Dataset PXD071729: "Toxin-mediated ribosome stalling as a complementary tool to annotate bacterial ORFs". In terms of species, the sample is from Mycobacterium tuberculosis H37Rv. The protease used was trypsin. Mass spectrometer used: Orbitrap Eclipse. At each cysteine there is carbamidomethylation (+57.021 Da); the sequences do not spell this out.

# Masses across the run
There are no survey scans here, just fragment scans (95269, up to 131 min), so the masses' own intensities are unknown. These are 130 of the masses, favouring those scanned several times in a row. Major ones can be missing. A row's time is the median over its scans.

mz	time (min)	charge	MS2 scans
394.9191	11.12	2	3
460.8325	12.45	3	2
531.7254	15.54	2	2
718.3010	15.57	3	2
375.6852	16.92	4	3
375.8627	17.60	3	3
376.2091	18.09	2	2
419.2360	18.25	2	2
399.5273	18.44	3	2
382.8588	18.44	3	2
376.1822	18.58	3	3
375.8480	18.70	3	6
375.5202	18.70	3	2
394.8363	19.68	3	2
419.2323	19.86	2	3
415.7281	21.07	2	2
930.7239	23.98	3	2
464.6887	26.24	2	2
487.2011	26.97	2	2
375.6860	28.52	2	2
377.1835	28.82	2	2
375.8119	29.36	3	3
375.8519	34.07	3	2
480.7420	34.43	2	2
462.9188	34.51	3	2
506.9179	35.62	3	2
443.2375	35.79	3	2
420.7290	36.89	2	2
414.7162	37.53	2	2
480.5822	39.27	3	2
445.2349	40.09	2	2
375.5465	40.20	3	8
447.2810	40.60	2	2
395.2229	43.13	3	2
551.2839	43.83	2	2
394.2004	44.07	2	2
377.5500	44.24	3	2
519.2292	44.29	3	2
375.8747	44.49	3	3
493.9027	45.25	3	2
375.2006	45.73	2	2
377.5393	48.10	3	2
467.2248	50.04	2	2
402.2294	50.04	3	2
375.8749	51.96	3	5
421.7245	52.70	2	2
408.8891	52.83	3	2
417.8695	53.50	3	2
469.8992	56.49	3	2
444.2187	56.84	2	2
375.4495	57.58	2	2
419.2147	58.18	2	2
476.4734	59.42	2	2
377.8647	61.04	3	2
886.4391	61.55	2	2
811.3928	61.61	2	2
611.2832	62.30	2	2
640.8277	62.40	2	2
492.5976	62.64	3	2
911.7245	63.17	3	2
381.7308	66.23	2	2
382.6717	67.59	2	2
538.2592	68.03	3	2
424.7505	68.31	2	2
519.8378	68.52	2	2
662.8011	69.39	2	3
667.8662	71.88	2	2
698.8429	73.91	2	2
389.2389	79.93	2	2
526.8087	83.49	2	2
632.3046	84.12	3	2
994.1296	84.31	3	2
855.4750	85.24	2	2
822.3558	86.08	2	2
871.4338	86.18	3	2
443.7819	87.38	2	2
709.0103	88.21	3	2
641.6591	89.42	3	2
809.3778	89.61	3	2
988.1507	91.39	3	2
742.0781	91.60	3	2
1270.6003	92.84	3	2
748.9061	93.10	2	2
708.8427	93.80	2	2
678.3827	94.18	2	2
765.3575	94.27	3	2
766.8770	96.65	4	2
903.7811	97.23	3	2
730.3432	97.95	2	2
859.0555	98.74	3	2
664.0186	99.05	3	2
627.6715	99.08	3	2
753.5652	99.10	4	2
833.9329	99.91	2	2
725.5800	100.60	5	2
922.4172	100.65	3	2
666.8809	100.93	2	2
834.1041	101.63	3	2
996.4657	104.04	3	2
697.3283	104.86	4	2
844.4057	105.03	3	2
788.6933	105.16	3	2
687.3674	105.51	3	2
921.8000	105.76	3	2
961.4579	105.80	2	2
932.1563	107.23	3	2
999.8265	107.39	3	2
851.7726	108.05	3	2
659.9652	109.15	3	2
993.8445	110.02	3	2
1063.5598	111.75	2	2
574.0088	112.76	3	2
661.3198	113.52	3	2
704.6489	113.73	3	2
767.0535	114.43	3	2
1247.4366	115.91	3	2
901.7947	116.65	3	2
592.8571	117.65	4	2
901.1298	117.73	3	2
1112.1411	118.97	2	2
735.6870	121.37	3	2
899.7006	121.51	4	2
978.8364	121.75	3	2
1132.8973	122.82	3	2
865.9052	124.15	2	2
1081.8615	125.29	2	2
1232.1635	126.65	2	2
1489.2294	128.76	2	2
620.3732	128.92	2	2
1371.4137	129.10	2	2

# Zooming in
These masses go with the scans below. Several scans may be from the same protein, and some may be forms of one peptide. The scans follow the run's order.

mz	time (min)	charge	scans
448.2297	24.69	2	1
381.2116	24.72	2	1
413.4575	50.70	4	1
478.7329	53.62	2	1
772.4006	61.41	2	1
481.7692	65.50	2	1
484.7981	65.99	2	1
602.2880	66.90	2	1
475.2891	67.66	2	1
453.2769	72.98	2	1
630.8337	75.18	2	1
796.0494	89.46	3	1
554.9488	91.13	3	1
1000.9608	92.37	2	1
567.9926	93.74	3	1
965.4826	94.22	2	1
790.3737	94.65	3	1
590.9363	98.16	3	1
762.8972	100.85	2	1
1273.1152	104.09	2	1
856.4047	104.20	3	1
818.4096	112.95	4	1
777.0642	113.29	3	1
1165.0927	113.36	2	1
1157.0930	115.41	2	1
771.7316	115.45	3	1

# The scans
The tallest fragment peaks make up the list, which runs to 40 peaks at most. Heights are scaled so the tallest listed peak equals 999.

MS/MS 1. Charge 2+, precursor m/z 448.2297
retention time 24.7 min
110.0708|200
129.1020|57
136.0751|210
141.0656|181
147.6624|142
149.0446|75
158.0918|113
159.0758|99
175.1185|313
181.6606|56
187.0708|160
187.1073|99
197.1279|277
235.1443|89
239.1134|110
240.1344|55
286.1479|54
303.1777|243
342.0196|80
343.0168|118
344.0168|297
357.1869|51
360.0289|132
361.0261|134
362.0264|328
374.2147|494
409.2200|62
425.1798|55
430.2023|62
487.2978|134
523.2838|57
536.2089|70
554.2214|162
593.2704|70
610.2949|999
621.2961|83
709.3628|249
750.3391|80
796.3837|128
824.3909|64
Peak labels:
136.08 imm. Y
796.38 y8
523.28 y5
129.10 a2
Peptide: VGSEAYAAK - good
From: Calcium-transporting ATPase CtpE (ctpE, P9WPT1)

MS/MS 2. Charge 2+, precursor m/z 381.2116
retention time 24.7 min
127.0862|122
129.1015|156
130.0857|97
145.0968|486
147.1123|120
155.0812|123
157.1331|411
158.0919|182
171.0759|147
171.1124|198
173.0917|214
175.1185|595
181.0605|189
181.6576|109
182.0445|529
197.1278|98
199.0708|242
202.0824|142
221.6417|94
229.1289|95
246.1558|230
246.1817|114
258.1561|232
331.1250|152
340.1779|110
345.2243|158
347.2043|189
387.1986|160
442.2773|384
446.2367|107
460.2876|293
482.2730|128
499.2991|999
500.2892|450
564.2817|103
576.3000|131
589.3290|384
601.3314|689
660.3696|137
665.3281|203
Peak labels:
175.12 y1
145.10 a2
589.33 y5
442.28 y4-H2O
460.29 y4
258.16 y2-H2O
173.09 b2
347.20 y3
158.09 y1-NH3
660.37 y6
155.08 b2-H2O
221.64 y4-H2O++
Peptide: TAELATR - good
From: 5'-3' exonuclease (Rv2090, P9WNU3) (or a close relative)

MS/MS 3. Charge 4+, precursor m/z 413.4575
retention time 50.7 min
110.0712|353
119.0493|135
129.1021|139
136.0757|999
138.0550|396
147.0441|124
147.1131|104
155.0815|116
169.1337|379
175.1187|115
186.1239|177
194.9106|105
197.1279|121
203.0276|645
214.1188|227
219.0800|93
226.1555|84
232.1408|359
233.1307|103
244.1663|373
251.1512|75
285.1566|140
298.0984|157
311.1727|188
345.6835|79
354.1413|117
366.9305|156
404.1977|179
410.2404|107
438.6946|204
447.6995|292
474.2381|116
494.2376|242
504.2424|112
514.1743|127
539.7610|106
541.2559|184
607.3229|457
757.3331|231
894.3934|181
Peak labels:
136.08 imm. Y
169.13 internal PV-CO
244.17 y2
110.07 imm. H
447.70 y7++
757.33 y6
214.12 internal VN
438.69 y7-H2O++
311.17 internal PVN
541.26 y4
894.39 y7
404.20 y3
186.12 internal VN-CO
298.10 internal HC
285.16 internal NVA
129.10 y1-H2O
514.17 internal TDHC
197.13 internal PV
354.14 internal HTD
474.24 b4
504.24 y8++
410.24 internal PVNV
539.76 y9++
147.11 y1
233.13 a2
226.16 y2-H2O
251.15 internal LH
Peptide: YPVNVALHTDHCPK - firm
From: Fructose-bisphosphate aldolase (fba, P9WQA3)

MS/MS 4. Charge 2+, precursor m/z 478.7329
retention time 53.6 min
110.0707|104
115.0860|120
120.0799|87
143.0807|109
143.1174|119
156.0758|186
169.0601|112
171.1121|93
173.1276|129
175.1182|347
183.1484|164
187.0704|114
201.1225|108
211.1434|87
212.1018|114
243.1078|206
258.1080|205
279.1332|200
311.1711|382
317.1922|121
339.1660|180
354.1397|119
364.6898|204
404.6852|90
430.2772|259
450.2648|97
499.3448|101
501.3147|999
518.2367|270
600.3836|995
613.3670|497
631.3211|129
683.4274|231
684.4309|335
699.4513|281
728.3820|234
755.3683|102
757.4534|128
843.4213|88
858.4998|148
Peak labels:
518.24 y4
728.38 y6
243.11 y2
364.69 y6++
156.08 y1
631.32 y5
354.14 y3-NH3
110.07 imm. H
120.08 imm. F
Peptide: GGNPLFQSH - firm
From: Fructose-bisphosphate aldolase (fba, P9WQA3)

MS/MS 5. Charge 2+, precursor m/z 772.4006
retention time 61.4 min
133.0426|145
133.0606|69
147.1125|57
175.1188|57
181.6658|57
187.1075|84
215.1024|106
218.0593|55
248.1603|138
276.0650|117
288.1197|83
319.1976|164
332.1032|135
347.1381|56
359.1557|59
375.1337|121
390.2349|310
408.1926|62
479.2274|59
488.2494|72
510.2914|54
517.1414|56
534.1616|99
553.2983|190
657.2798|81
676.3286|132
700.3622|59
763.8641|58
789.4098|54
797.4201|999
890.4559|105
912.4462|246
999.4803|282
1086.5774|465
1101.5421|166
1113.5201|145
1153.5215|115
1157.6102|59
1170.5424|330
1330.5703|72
Peak labels:
1086.58 y10
676.33 y6
890.46 y8
488.25 y4
1157.61 y11
175.12 y1
789.41 y7
Peptide: VATDAPVTLSTPTDR - firm
From: 5'-3' exonuclease (Rv2090, P9WNU3) (or a close relative)
Further peaks fit a co-eluting peptide: VDCGNSDPFYAATK (2+, m/z 772.84): y1 147.11, b2 215.10, y2 248.16, y3 319.20, b3 375.13, y4 390.23, y5 553.30, y6 700.36, y7 797.42, y8 912.45, y9 999.48, y10 1113.52, y11 1170.54, y12 1330.57

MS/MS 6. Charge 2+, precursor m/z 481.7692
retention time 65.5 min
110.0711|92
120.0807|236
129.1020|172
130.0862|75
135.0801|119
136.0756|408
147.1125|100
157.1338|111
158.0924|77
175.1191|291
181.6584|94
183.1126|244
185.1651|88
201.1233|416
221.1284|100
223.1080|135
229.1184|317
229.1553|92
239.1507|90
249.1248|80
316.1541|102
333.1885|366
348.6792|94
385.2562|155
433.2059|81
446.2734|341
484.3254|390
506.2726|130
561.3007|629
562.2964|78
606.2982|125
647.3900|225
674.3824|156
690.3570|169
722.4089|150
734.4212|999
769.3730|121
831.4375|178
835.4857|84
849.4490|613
Peak labels:
734.42 y6
849.45 y7
201.12 a2
136.08 imm. Y
484.33 y4
229.12 b2
647.39 y5
831.44 b7
385.26 y3
506.27 internal SYVR
316.15 b3
229.16 y2
Peptide: LDSYVRPL - firm
From: Fructose-bisphosphate aldolase (fba, P9WQA3)

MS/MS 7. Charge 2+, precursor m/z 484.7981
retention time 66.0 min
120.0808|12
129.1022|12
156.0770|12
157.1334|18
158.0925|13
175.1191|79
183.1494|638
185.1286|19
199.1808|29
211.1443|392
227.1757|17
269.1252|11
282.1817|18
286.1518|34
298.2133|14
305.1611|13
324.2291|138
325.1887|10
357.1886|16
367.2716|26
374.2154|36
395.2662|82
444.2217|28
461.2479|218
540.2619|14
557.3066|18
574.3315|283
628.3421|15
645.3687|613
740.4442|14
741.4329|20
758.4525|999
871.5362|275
Peak labels:
758.45 y7
183.15 a2
645.37 y6
211.14 b2
574.33 y5
871.54 y8
461.25 y4
324.23 b3
395.27 b4
175.12 y1
374.22 y3
286.15 y2-NH3
199.18 internal LL-CO
444.22 y4-NH3
367.27 a4
741.43 y7-NH3
185.13 internal LA
557.31 y5-NH3
157.13 internal LA-CO
227.18 internal LL
357.19 y3-NH3
628.34 y6-NH3
740.44 y7-H2O
298.21 internal LLA
158.09 y1-NH3
Peptide: PLLAISAQR - firm
From: Fructose-bisphosphate aldolase (fba, P9WQA3)

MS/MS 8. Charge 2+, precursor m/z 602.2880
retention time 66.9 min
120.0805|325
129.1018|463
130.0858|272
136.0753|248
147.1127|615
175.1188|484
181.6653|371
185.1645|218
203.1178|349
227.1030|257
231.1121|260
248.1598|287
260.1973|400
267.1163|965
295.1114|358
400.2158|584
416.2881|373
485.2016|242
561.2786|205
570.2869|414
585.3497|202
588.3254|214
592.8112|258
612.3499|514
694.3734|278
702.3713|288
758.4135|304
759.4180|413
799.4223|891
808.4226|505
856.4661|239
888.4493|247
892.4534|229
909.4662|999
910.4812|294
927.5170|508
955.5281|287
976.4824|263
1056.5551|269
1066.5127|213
Peak labels:
909.47 y8
267.12 a2
147.11 y1
808.42 y7
129.10 y1-H2O
570.29 prec-CH4SO++
260.20 y2
416.29 y4
295.11 b2
120.08 imm. F
694.37 y6
130.09 y1-NH3
231.11 b2-CH4SO
136.08 imm. Y
892.45 y8-NH3
Peptide: M[+15.9949]FTNYDGVLK - firm
From: Fructose-bisphosphate aldolase (fba, P9WQA3)

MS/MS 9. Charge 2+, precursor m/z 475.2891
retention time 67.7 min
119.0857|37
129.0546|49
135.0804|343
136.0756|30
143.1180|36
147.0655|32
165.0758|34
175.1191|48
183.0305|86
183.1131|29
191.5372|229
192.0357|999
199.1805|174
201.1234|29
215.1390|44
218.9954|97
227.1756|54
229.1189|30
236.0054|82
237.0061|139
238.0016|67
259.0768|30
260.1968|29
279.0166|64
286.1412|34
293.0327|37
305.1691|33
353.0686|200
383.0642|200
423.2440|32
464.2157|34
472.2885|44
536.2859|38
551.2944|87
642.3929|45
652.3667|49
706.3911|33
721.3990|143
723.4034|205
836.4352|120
Peak labels:
723.40 y7
199.18 a2
227.18 b2
652.37 y6
706.39 y7-NH3
136.08 imm. Y
260.20 y2
Peptide: LLAASAYIK - good
From: 5'-3' exonuclease (Rv2090, P9WNU3) (or a close relative)

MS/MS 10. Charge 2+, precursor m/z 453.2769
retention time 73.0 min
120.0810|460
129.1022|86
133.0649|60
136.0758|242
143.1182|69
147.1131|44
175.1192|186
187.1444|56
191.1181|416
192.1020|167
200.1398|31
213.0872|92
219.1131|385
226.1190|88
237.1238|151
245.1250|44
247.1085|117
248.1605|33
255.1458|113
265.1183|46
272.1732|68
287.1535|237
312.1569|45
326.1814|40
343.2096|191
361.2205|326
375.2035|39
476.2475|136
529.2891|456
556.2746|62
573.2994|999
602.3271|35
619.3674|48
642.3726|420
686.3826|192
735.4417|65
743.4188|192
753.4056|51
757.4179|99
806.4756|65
Peak labels:
120.08 imm. F
129.10 y1-H2O
143.12 a2
735.44 y6
806.48 y7
147.11 y1
248.16 y2
Peptide: VANLFLTK - fair / VAHRVPAR - speculative
From: Calcium-transporting ATPase CtpE (ctpE, P9WPT1), if the peptide is right
Further peaks fit a co-eluting peptide: FALPDVSR (2+, m/z 452.75): y1 175.12, b2 219.11, y3 361.22, y4 476.25, y5 573.30, y6 686.38, y7 757.42

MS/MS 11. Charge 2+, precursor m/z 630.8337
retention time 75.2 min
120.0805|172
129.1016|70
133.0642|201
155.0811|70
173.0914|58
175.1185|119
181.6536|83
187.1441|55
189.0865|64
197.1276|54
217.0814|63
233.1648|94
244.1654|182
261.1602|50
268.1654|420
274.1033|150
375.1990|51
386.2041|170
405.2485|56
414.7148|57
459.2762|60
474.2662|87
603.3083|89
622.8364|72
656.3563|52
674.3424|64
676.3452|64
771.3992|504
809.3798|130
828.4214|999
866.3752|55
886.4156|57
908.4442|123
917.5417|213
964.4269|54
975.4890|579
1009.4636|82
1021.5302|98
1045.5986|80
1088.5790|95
Peak labels:
828.42 y8
975.49 y9
771.40 y7
268.17 b3-H2O
120.08 imm. F
386.20 y7++
175.12 y1
1088.58 y10
233.16 internal LF-CO
603.31 y5
474.27 y4
155.08 b2-H2O
674.34 y6
173.09 b2
414.71 y8++
375.20 y3
261.16 internal LF
Peptide: ATLFGPAEVAER - firm
From: 5'-3' exonuclease (Rv2090, P9WNU3) (or a close relative)

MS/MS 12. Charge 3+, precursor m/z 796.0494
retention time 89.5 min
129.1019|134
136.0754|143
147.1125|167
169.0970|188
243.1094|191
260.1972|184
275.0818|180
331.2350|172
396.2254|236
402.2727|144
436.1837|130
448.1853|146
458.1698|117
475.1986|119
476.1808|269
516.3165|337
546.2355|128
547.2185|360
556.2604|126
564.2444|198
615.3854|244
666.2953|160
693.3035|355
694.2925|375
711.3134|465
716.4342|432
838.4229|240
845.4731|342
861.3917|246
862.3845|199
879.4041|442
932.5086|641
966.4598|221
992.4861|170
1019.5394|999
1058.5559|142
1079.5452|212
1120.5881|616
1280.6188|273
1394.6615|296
Peak labels:
1019.54 y10
932.51 y9
1120.59 y11
711.31 b6
879.40 b8
716.43 y7
547.22 b5-NH3
693.30 b6-H2O
845.47 y8
516.32 y5
1394.66 y13
1280.62 y12
476.18 b4-NH3
861.39 b8-H2O
615.39 y6
838.42 y16++
396.23 internal PAIN
564.24 b5
243.11 b2
169.10 internal PA
260.20 y2
275.08 internal NC
331.24 y3
992.49 b9
147.11 y1
402.27 y4
136.08 imm. Y
129.10 y1-H2O
436.18 internal NSYA
546.24 b5-H2O
556.26 internal PAINC
475.20 b4-H2O
Peptide: QNSYAFPAINCTSSETVNAAIK - firm
From: Fructose-bisphosphate aldolase (fba, P9WQA3)

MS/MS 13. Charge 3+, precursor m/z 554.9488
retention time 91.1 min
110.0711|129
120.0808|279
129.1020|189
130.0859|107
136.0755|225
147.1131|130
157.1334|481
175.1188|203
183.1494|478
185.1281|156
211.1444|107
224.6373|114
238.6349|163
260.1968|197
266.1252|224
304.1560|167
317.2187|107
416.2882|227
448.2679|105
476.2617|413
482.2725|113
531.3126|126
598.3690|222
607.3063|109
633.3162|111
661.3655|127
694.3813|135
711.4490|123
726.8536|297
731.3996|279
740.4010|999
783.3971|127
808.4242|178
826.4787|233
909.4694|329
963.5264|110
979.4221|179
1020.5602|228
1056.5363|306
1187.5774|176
Compared with scan 8, this peptide measures about 459.26 Da heavier. Shared peaks include scan 8's y1, y2, y4, y6, y7 and y8.
Peak labels:
157.13 internal IA-CO
183.15 a2
476.26 b5
909.47 y8
1056.54 y9
726.85 y13++
120.08 imm. F
416.29 y4
136.08 imm. Y
266.13 internal AGH
260.20 y2
129.10 y1-H2O
808.42 y7
1187.58 y10
304.16 b6++
238.63 b5++
185.13 internal IA
694.38 y6
147.11 y1
110.07 imm. H
783.40 y14++
531.31 y5
607.31 b6
130.09 y1-NH3
211.14 b2
448.27 a5
Peptide: PIAGHMFTNYDGVLK - firm
From: Fructose-bisphosphate aldolase (fba, P9WQA3)

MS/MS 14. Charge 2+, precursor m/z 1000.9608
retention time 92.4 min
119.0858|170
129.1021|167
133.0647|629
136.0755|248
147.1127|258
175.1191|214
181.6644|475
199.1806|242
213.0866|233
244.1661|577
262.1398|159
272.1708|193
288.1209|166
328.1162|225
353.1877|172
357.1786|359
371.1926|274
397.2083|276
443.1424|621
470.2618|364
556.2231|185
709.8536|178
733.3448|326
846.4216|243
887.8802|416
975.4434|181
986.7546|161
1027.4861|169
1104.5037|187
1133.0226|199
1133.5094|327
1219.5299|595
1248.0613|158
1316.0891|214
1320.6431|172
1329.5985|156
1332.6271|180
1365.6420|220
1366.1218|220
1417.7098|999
Peak labels:
443.14 internal PDDD
1219.53 y10
887.88 y15++
357.18 internal ELN
733.34 y6
147.11 y1
846.42 y7
199.18 a2
328.12 internal PDD
1104.50 y9
556.22 internal PDDDI
1332.63 y11
129.10 y1-H2O
262.14 y2
Peptide: ILPDDDIDEELNEDLDK - firm
From: Sec translocon accessory complex subunit YajC (yajC, P9WL75)

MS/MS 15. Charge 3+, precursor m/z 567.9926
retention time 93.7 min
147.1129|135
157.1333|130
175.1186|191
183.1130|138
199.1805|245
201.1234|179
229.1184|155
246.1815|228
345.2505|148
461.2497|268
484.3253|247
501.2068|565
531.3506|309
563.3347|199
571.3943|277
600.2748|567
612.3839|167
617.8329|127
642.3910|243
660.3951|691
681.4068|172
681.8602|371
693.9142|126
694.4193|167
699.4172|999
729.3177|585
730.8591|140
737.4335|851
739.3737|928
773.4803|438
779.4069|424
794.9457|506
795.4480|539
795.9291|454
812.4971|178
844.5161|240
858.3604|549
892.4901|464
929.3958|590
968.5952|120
Peak labels:
737.43 y13++
795.45 y14++ isotope
794.95 y14++
461.25 y4
175.12 y1
201.12 a2
694.42 y12++ isotope
612.38 y11++
229.12 b2
693.91 y12++
968.60 y9
Peptide: LDSYVRPLLAISAQR - firm
From: Fructose-bisphosphate aldolase (fba, P9WQA3)
Further peaks fit a co-eluting peptide: NRDDVEEALESVVVK (3+, m/z 567.96): y1 147.11, y2 246.18, y3 345.25, b4 501.21, y5 531.35, b5 600.27, y6 660.40, b6 729.32, y7 773.48, y8 844.52, b7 858.36, b8 929.40

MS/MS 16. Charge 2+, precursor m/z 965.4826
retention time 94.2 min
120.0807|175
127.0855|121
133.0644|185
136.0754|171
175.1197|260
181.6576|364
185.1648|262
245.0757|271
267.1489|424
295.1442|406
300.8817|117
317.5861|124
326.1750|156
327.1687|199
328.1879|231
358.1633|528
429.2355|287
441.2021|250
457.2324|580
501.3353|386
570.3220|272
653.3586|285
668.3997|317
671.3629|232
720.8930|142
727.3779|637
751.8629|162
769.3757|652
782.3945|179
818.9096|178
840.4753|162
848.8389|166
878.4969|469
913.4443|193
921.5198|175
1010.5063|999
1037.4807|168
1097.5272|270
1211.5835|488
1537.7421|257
Peak labels: nothing assigned
Peptide: no confident match

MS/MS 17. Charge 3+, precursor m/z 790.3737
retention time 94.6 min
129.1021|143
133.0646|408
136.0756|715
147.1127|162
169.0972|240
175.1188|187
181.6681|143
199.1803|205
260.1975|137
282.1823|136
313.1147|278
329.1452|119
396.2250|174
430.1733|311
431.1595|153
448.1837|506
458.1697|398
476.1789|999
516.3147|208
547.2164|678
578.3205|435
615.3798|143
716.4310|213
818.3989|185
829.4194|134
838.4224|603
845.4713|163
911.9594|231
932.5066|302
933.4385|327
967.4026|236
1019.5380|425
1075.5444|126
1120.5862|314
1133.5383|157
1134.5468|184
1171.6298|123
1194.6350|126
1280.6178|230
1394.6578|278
Against scan 12, the neutral mass is about 17.03 Da lighter. The peaks in common include that scan's y7, y8, y9, y10, y11, y12, y13 and y16++. Shifted by that mass: scan 12's b5 to 547.22.
Peak labels:
476.18 b4
136.08 imm. Y
547.22 b5
838.42 y16++
448.18 a4
1019.54 y10
458.17 b4-H2O
1120.59 y11
932.51 y9
1394.66 y13
313.11 b3
169.10 internal PA
911.96 y17++
1280.62 y12
716.43 y7
516.31 y5
396.23 internal PAIN
845.47 y8
147.11 y1
615.38 y6
129.10 y1-H2O
260.20 y2
282.18 internal PAI
829.42 y16-H2O++
Peptide: [-17.0265]-QNSYAFPAINCTSSETVNAAIK - firm
From: Fructose-bisphosphate aldolase (fba, P9WQA3)

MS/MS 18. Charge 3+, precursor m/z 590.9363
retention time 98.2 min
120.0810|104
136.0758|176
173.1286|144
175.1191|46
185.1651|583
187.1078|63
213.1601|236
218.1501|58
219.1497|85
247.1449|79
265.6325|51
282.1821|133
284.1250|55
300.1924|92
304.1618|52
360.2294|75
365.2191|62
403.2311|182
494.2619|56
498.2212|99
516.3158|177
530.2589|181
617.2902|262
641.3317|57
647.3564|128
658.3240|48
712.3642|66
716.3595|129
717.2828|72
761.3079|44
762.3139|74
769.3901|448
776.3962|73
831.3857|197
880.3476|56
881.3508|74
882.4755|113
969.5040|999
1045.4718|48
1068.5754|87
Peak labels:
403.23 y4
516.32 y5
136.08 imm. Y
282.18 b3
647.36 y6
776.40 y7
365.22 b4-H2O
218.15 y2
761.31 b7
Peptide: PIATPEVYAEMLGQAK with an iron(III) ion in place of three protons (+52.911 Da); the site is not settled - tentative
From: Fructose-bisphosphate aldolase (fba, P9WQA3), if the peptide is right

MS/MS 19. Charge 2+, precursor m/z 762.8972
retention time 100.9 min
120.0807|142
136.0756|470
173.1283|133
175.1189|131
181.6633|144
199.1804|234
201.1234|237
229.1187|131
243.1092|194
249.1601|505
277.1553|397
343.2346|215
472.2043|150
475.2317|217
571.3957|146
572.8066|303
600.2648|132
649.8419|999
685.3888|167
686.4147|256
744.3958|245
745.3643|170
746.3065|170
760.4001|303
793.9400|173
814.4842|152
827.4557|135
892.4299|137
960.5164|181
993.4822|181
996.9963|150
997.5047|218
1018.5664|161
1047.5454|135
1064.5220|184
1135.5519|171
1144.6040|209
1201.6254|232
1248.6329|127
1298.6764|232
Peak labels:
249.16 a2
136.08 imm. Y
277.16 b2
475.23 y4
1064.52 y10
993.48 y9
1135.55 y11
745.36 y7
120.08 imm. F
892.43 y8
1248.63 y12
Peptide: YLLAATFGNVHGVY - firm
From: Fructose-bisphosphate aldolase (fba, P9WQA3)

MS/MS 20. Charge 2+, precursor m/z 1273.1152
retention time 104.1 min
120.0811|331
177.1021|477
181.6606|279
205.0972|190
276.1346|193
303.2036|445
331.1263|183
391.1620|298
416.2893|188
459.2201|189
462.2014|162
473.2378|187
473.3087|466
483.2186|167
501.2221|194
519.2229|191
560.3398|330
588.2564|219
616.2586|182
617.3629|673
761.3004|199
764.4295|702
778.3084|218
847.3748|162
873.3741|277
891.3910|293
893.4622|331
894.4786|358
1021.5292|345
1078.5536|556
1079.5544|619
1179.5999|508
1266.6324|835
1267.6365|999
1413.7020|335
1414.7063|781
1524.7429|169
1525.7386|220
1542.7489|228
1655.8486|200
Peak labels:
1267.64 y14 isotope
1266.63 y14
764.43 y8
617.36 y7
1079.55 y12 isotope
1078.55 y12
1179.60 y13
177.10 a2
473.31 y5
303.20 y3
1021.53 y11
1413.70 y15
120.08 imm. F
560.34 y6
391.16 b4
891.39 b10
873.37 b10-H2O
1525.74 y16-NH3 isotope
778.31 b9
276.13 b3
519.22 b6
205.10 b2
416.29 y4
331.13 internal DAGS
1524.74 y16-NH3
462.20 b5
Peptide: GFADAGSDGIIQFSTGGAEFGSGLGVK - firm
From: Fructose-bisphosphate aldolase (fba, P9WQA3)

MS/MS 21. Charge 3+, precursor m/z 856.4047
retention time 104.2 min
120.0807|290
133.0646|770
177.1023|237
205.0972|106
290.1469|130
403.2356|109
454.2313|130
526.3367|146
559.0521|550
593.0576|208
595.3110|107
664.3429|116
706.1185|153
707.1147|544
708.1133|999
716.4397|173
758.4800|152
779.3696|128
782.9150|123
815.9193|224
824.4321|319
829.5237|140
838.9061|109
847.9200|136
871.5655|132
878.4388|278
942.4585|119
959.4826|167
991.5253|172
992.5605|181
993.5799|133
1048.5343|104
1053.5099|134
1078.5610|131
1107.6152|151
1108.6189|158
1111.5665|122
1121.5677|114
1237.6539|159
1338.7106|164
Peak labels:
120.08 imm. F
177.10 a2
1053.51 y22++
1078.56 y12
205.10 b2
Peptide: GFADAGSDGIIQFSTGGAEFGSGLGVK plus a sodium ion in place of a proton (+21.982 Da), site not determined - speculative
From: Fructose-bisphosphate aldolase (fba, P9WQA3), if the peptide is right

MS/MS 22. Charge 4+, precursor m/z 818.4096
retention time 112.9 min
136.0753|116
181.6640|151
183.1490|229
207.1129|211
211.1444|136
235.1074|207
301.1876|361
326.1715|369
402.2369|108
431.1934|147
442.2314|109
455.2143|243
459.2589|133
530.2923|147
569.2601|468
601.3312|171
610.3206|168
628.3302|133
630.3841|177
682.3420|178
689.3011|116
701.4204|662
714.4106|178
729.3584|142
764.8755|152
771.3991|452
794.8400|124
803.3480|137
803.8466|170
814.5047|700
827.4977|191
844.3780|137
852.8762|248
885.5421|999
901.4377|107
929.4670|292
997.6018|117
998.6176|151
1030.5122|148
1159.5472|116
Peak labels:
885.54 y8
814.50 y7
701.42 y6
569.26 internal PIDEN
326.17 internal PID
852.88 b16++
455.21 internal PIDE
682.34 internal PIDENL
630.38 y5
803.85 b15++ isotope
998.62 y9
803.35 b15++
442.23 internal IAQE
Peptide: GGNPLFQSHM[+15.9949]W[+3.9949]DGSAVPIDENLAIAQELLK - speculative
From: Fructose-bisphosphate aldolase (fba, P9WQA3), if the peptide is right

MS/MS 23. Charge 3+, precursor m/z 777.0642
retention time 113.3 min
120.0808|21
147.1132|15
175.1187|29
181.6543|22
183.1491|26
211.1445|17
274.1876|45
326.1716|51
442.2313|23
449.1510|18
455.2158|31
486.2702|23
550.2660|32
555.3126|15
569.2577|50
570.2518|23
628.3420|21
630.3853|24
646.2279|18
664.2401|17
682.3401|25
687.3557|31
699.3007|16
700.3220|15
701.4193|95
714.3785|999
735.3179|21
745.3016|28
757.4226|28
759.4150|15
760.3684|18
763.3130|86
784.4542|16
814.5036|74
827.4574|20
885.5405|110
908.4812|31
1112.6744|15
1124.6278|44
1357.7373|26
Peak labels:
885.54 y8
701.42 y6
763.31 b7
814.50 y7
326.17 internal PID
569.26 internal PIDEN
455.22 internal PIDE
745.30 b7-H2O
682.34 internal PIDENL
630.39 y5
442.23 internal IAQE
735.32 a7
449.15 b3
646.23 b6-H2O
664.24 b6
1112.67 y10
147.11 y1
Peptide: M[+15.9949]WDGSAVPIDENLAIAQELLK - fair / MW[+15.9949]DGSAVPIDENLAIAQELLK - speculative
From: Fructose-bisphosphate aldolase (fba, P9WQA3)

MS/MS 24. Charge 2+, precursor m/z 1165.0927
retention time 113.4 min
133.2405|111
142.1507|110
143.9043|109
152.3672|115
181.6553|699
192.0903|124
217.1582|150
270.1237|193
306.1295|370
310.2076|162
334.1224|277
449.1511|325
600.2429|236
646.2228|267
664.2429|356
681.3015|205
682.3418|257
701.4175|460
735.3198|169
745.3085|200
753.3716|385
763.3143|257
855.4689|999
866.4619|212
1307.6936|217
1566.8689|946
Peak labels:
1566.87 y14
701.42 y6
306.13 a2
664.24 b6
449.15 b3
334.12 b2
646.22 b6-H2O
682.34 internal PIDENL
763.31 b7
600.24 b6-CH4SO
745.31 b7-H2O
270.12 b2-CH4SO
735.32 a7
Peptide: M[+15.9949]WDGSAVPIDENLAIAQELLK - good / MW[+15.9949]DGSAVPIDENLAIAQELLK - speculative
From: Fructose-bisphosphate aldolase (fba, P9WQA3)

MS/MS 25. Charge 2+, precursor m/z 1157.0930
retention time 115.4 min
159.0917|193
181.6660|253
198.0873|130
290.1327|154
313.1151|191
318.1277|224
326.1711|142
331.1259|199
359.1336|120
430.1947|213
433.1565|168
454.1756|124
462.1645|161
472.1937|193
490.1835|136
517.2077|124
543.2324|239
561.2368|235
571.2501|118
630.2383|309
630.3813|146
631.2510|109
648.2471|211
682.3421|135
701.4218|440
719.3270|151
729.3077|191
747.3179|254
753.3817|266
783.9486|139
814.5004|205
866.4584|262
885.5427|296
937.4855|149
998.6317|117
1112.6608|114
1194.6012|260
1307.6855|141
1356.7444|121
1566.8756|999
Against scan 24, this peptide measures about 16.00 Da lighter. Shared peaks include scan 24's y6 and y14. Moved by the same mass: scan 24's b2 to 318.13, b3 to 433.16, b6 to 648.25, b7 to 747.32.
Peak labels:
1566.88 y14
701.42 y6
630.24 b6-H2O
885.54 y8
747.32 b7
318.13 b2
648.25 b6
814.50 y7
331.13 internal DGSA
159.09 imm. W
729.31 b7-H2O
433.16 b3
290.13 a2
630.38 y5
326.17 internal PID
783.95 y14++
490.18 b4
682.34 internal PIDENL
1356.74 y12
359.13 internal WDG
998.63 y9
1112.66 y10
Peptide: MWDGSAVPIDENLAIAQELLK - firm
From: Fructose-bisphosphate aldolase (fba, P9WQA3)

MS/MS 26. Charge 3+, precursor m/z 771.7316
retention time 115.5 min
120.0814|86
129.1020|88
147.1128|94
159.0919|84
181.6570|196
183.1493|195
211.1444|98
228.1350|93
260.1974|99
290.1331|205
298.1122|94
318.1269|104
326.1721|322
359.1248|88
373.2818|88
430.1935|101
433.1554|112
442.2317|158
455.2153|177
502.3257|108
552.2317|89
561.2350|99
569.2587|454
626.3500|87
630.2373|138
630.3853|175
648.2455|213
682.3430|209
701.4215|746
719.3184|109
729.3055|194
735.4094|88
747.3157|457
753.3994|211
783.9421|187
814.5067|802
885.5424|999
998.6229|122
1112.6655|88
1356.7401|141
Same neutral mass as scan 25, at another charge and at about the same time. Shared peaks include scan 25's y5, y6, y7, y8, y9, y10, y12 and y14++.
Peak labels:
885.54 y8
814.51 y7
701.42 y6
747.32 b7
569.26 internal PIDEN
326.17 internal PID
648.25 b6
682.34 internal PIDENL
290.13 a2
183.15 internal PI-CO
729.31 b7-H2O
783.94 y14++
455.22 internal PIDE
630.39 y5
442.23 internal IAQE
1356.74 y12
630.24 b6-H2O
998.62 y9
433.16 b3
719.32 a7
502.33 y4
318.13 b2
260.20 y2
211.14 internal PI
147.11 y1
228.14 internal NL
373.28 y3
1112.67 y10
735.41 y13++
129.10 y1-H2O
159.09 imm. W
Peptide: MWDGSAVPIDENLAIAQELLK - firm
From: Fructose-bisphosphate aldolase (fba, P9WQA3)

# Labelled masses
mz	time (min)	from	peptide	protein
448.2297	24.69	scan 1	VGSEAYAAK	ctpE
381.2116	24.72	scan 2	TAELATR	Rv2090 (or a close relative)
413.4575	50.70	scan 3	YPVNVALHTDHCPK	fba
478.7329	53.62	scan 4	GGNPLFQSH	fba
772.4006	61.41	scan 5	VATDAPVTLSTPTDR	Rv2090 (or a close relative)
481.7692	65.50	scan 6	LDSYVRPL	fba
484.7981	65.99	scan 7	PLLAISAQR	fba
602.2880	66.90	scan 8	M[+15.9949]FTNYDGVLK	fba
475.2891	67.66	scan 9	LLAASAYIK	Rv2090 (or a close relative)
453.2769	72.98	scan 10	VANLFLTK (uncertain)	ctpE, if the peptide is right
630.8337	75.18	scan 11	ATLFGPAEVAER	Rv2090 (or a close relative)
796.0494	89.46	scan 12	QNSYAFPAINCTSSETVNAAIK	fba
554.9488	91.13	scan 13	PIAGHMFTNYDGVLK	fba
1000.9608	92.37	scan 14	ILPDDDIDEELNEDLDK	yajC
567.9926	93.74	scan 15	LDSYVRPLLAISAQR	fba
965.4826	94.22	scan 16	unknown	-
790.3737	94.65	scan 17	[-17.0265]-QNSYAFPAINCTSSETVNAAIK	fba
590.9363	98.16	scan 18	PIATPEVYAEMLGQAK with an iron(III) ion in place of three protons (+52.911 Da) (unlocalised) (only a guess)	fba, if the peptide is right
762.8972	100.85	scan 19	YLLAATFGNVHGVY	fba
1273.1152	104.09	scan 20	GFADAGSDGIIQFSTGGAEFGSGLGVK	fba
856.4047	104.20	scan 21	GFADAGSDGIIQFSTGGAEFGSGLGVK with a sodium ion in place of a proton (+21.982 Da); the site is not settled (only a guess)	fba, if the peptide is right
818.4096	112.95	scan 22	GGNPLFQSHM[+15.9949]W[+3.9949]DGSAVPIDENLAIAQELLK (only a guess)	fba, if the peptide is right
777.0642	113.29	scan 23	M[+15.9949]WDGSAVPIDENLAIAQELLK (site uncertain)	fba
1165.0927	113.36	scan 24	M[+15.9949]WDGSAVPIDENLAIAQELLK (site uncertain)	fba
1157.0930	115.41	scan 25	MWDGSAVPIDENLAIAQELLK	fba
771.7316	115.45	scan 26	MWDGSAVPIDENLAIAQELLK	fba

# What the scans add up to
- Scans 2, 5, 9 and 11: 4 peptides of 5'-3' exonuclease (Rv2090, P9WNU3). These scans cover residues 172-183, 252-260, 268-282 and 293-299 of its 318 residues. Each could also come from a close relative.
- Scans 3, 4, 6, 7, 8, 12, 13, 15, 17, 19, 20, 23, 24, 25 and 26: 11 peptides of Fructose-bisphosphate aldolase (fba, P9WQA3). These scans cover residues 18-66, 86-99, 102-116, 120-149, 202-215 and 286-300 of its 344 residues. Scans 18, 21 and 22 may belong here too.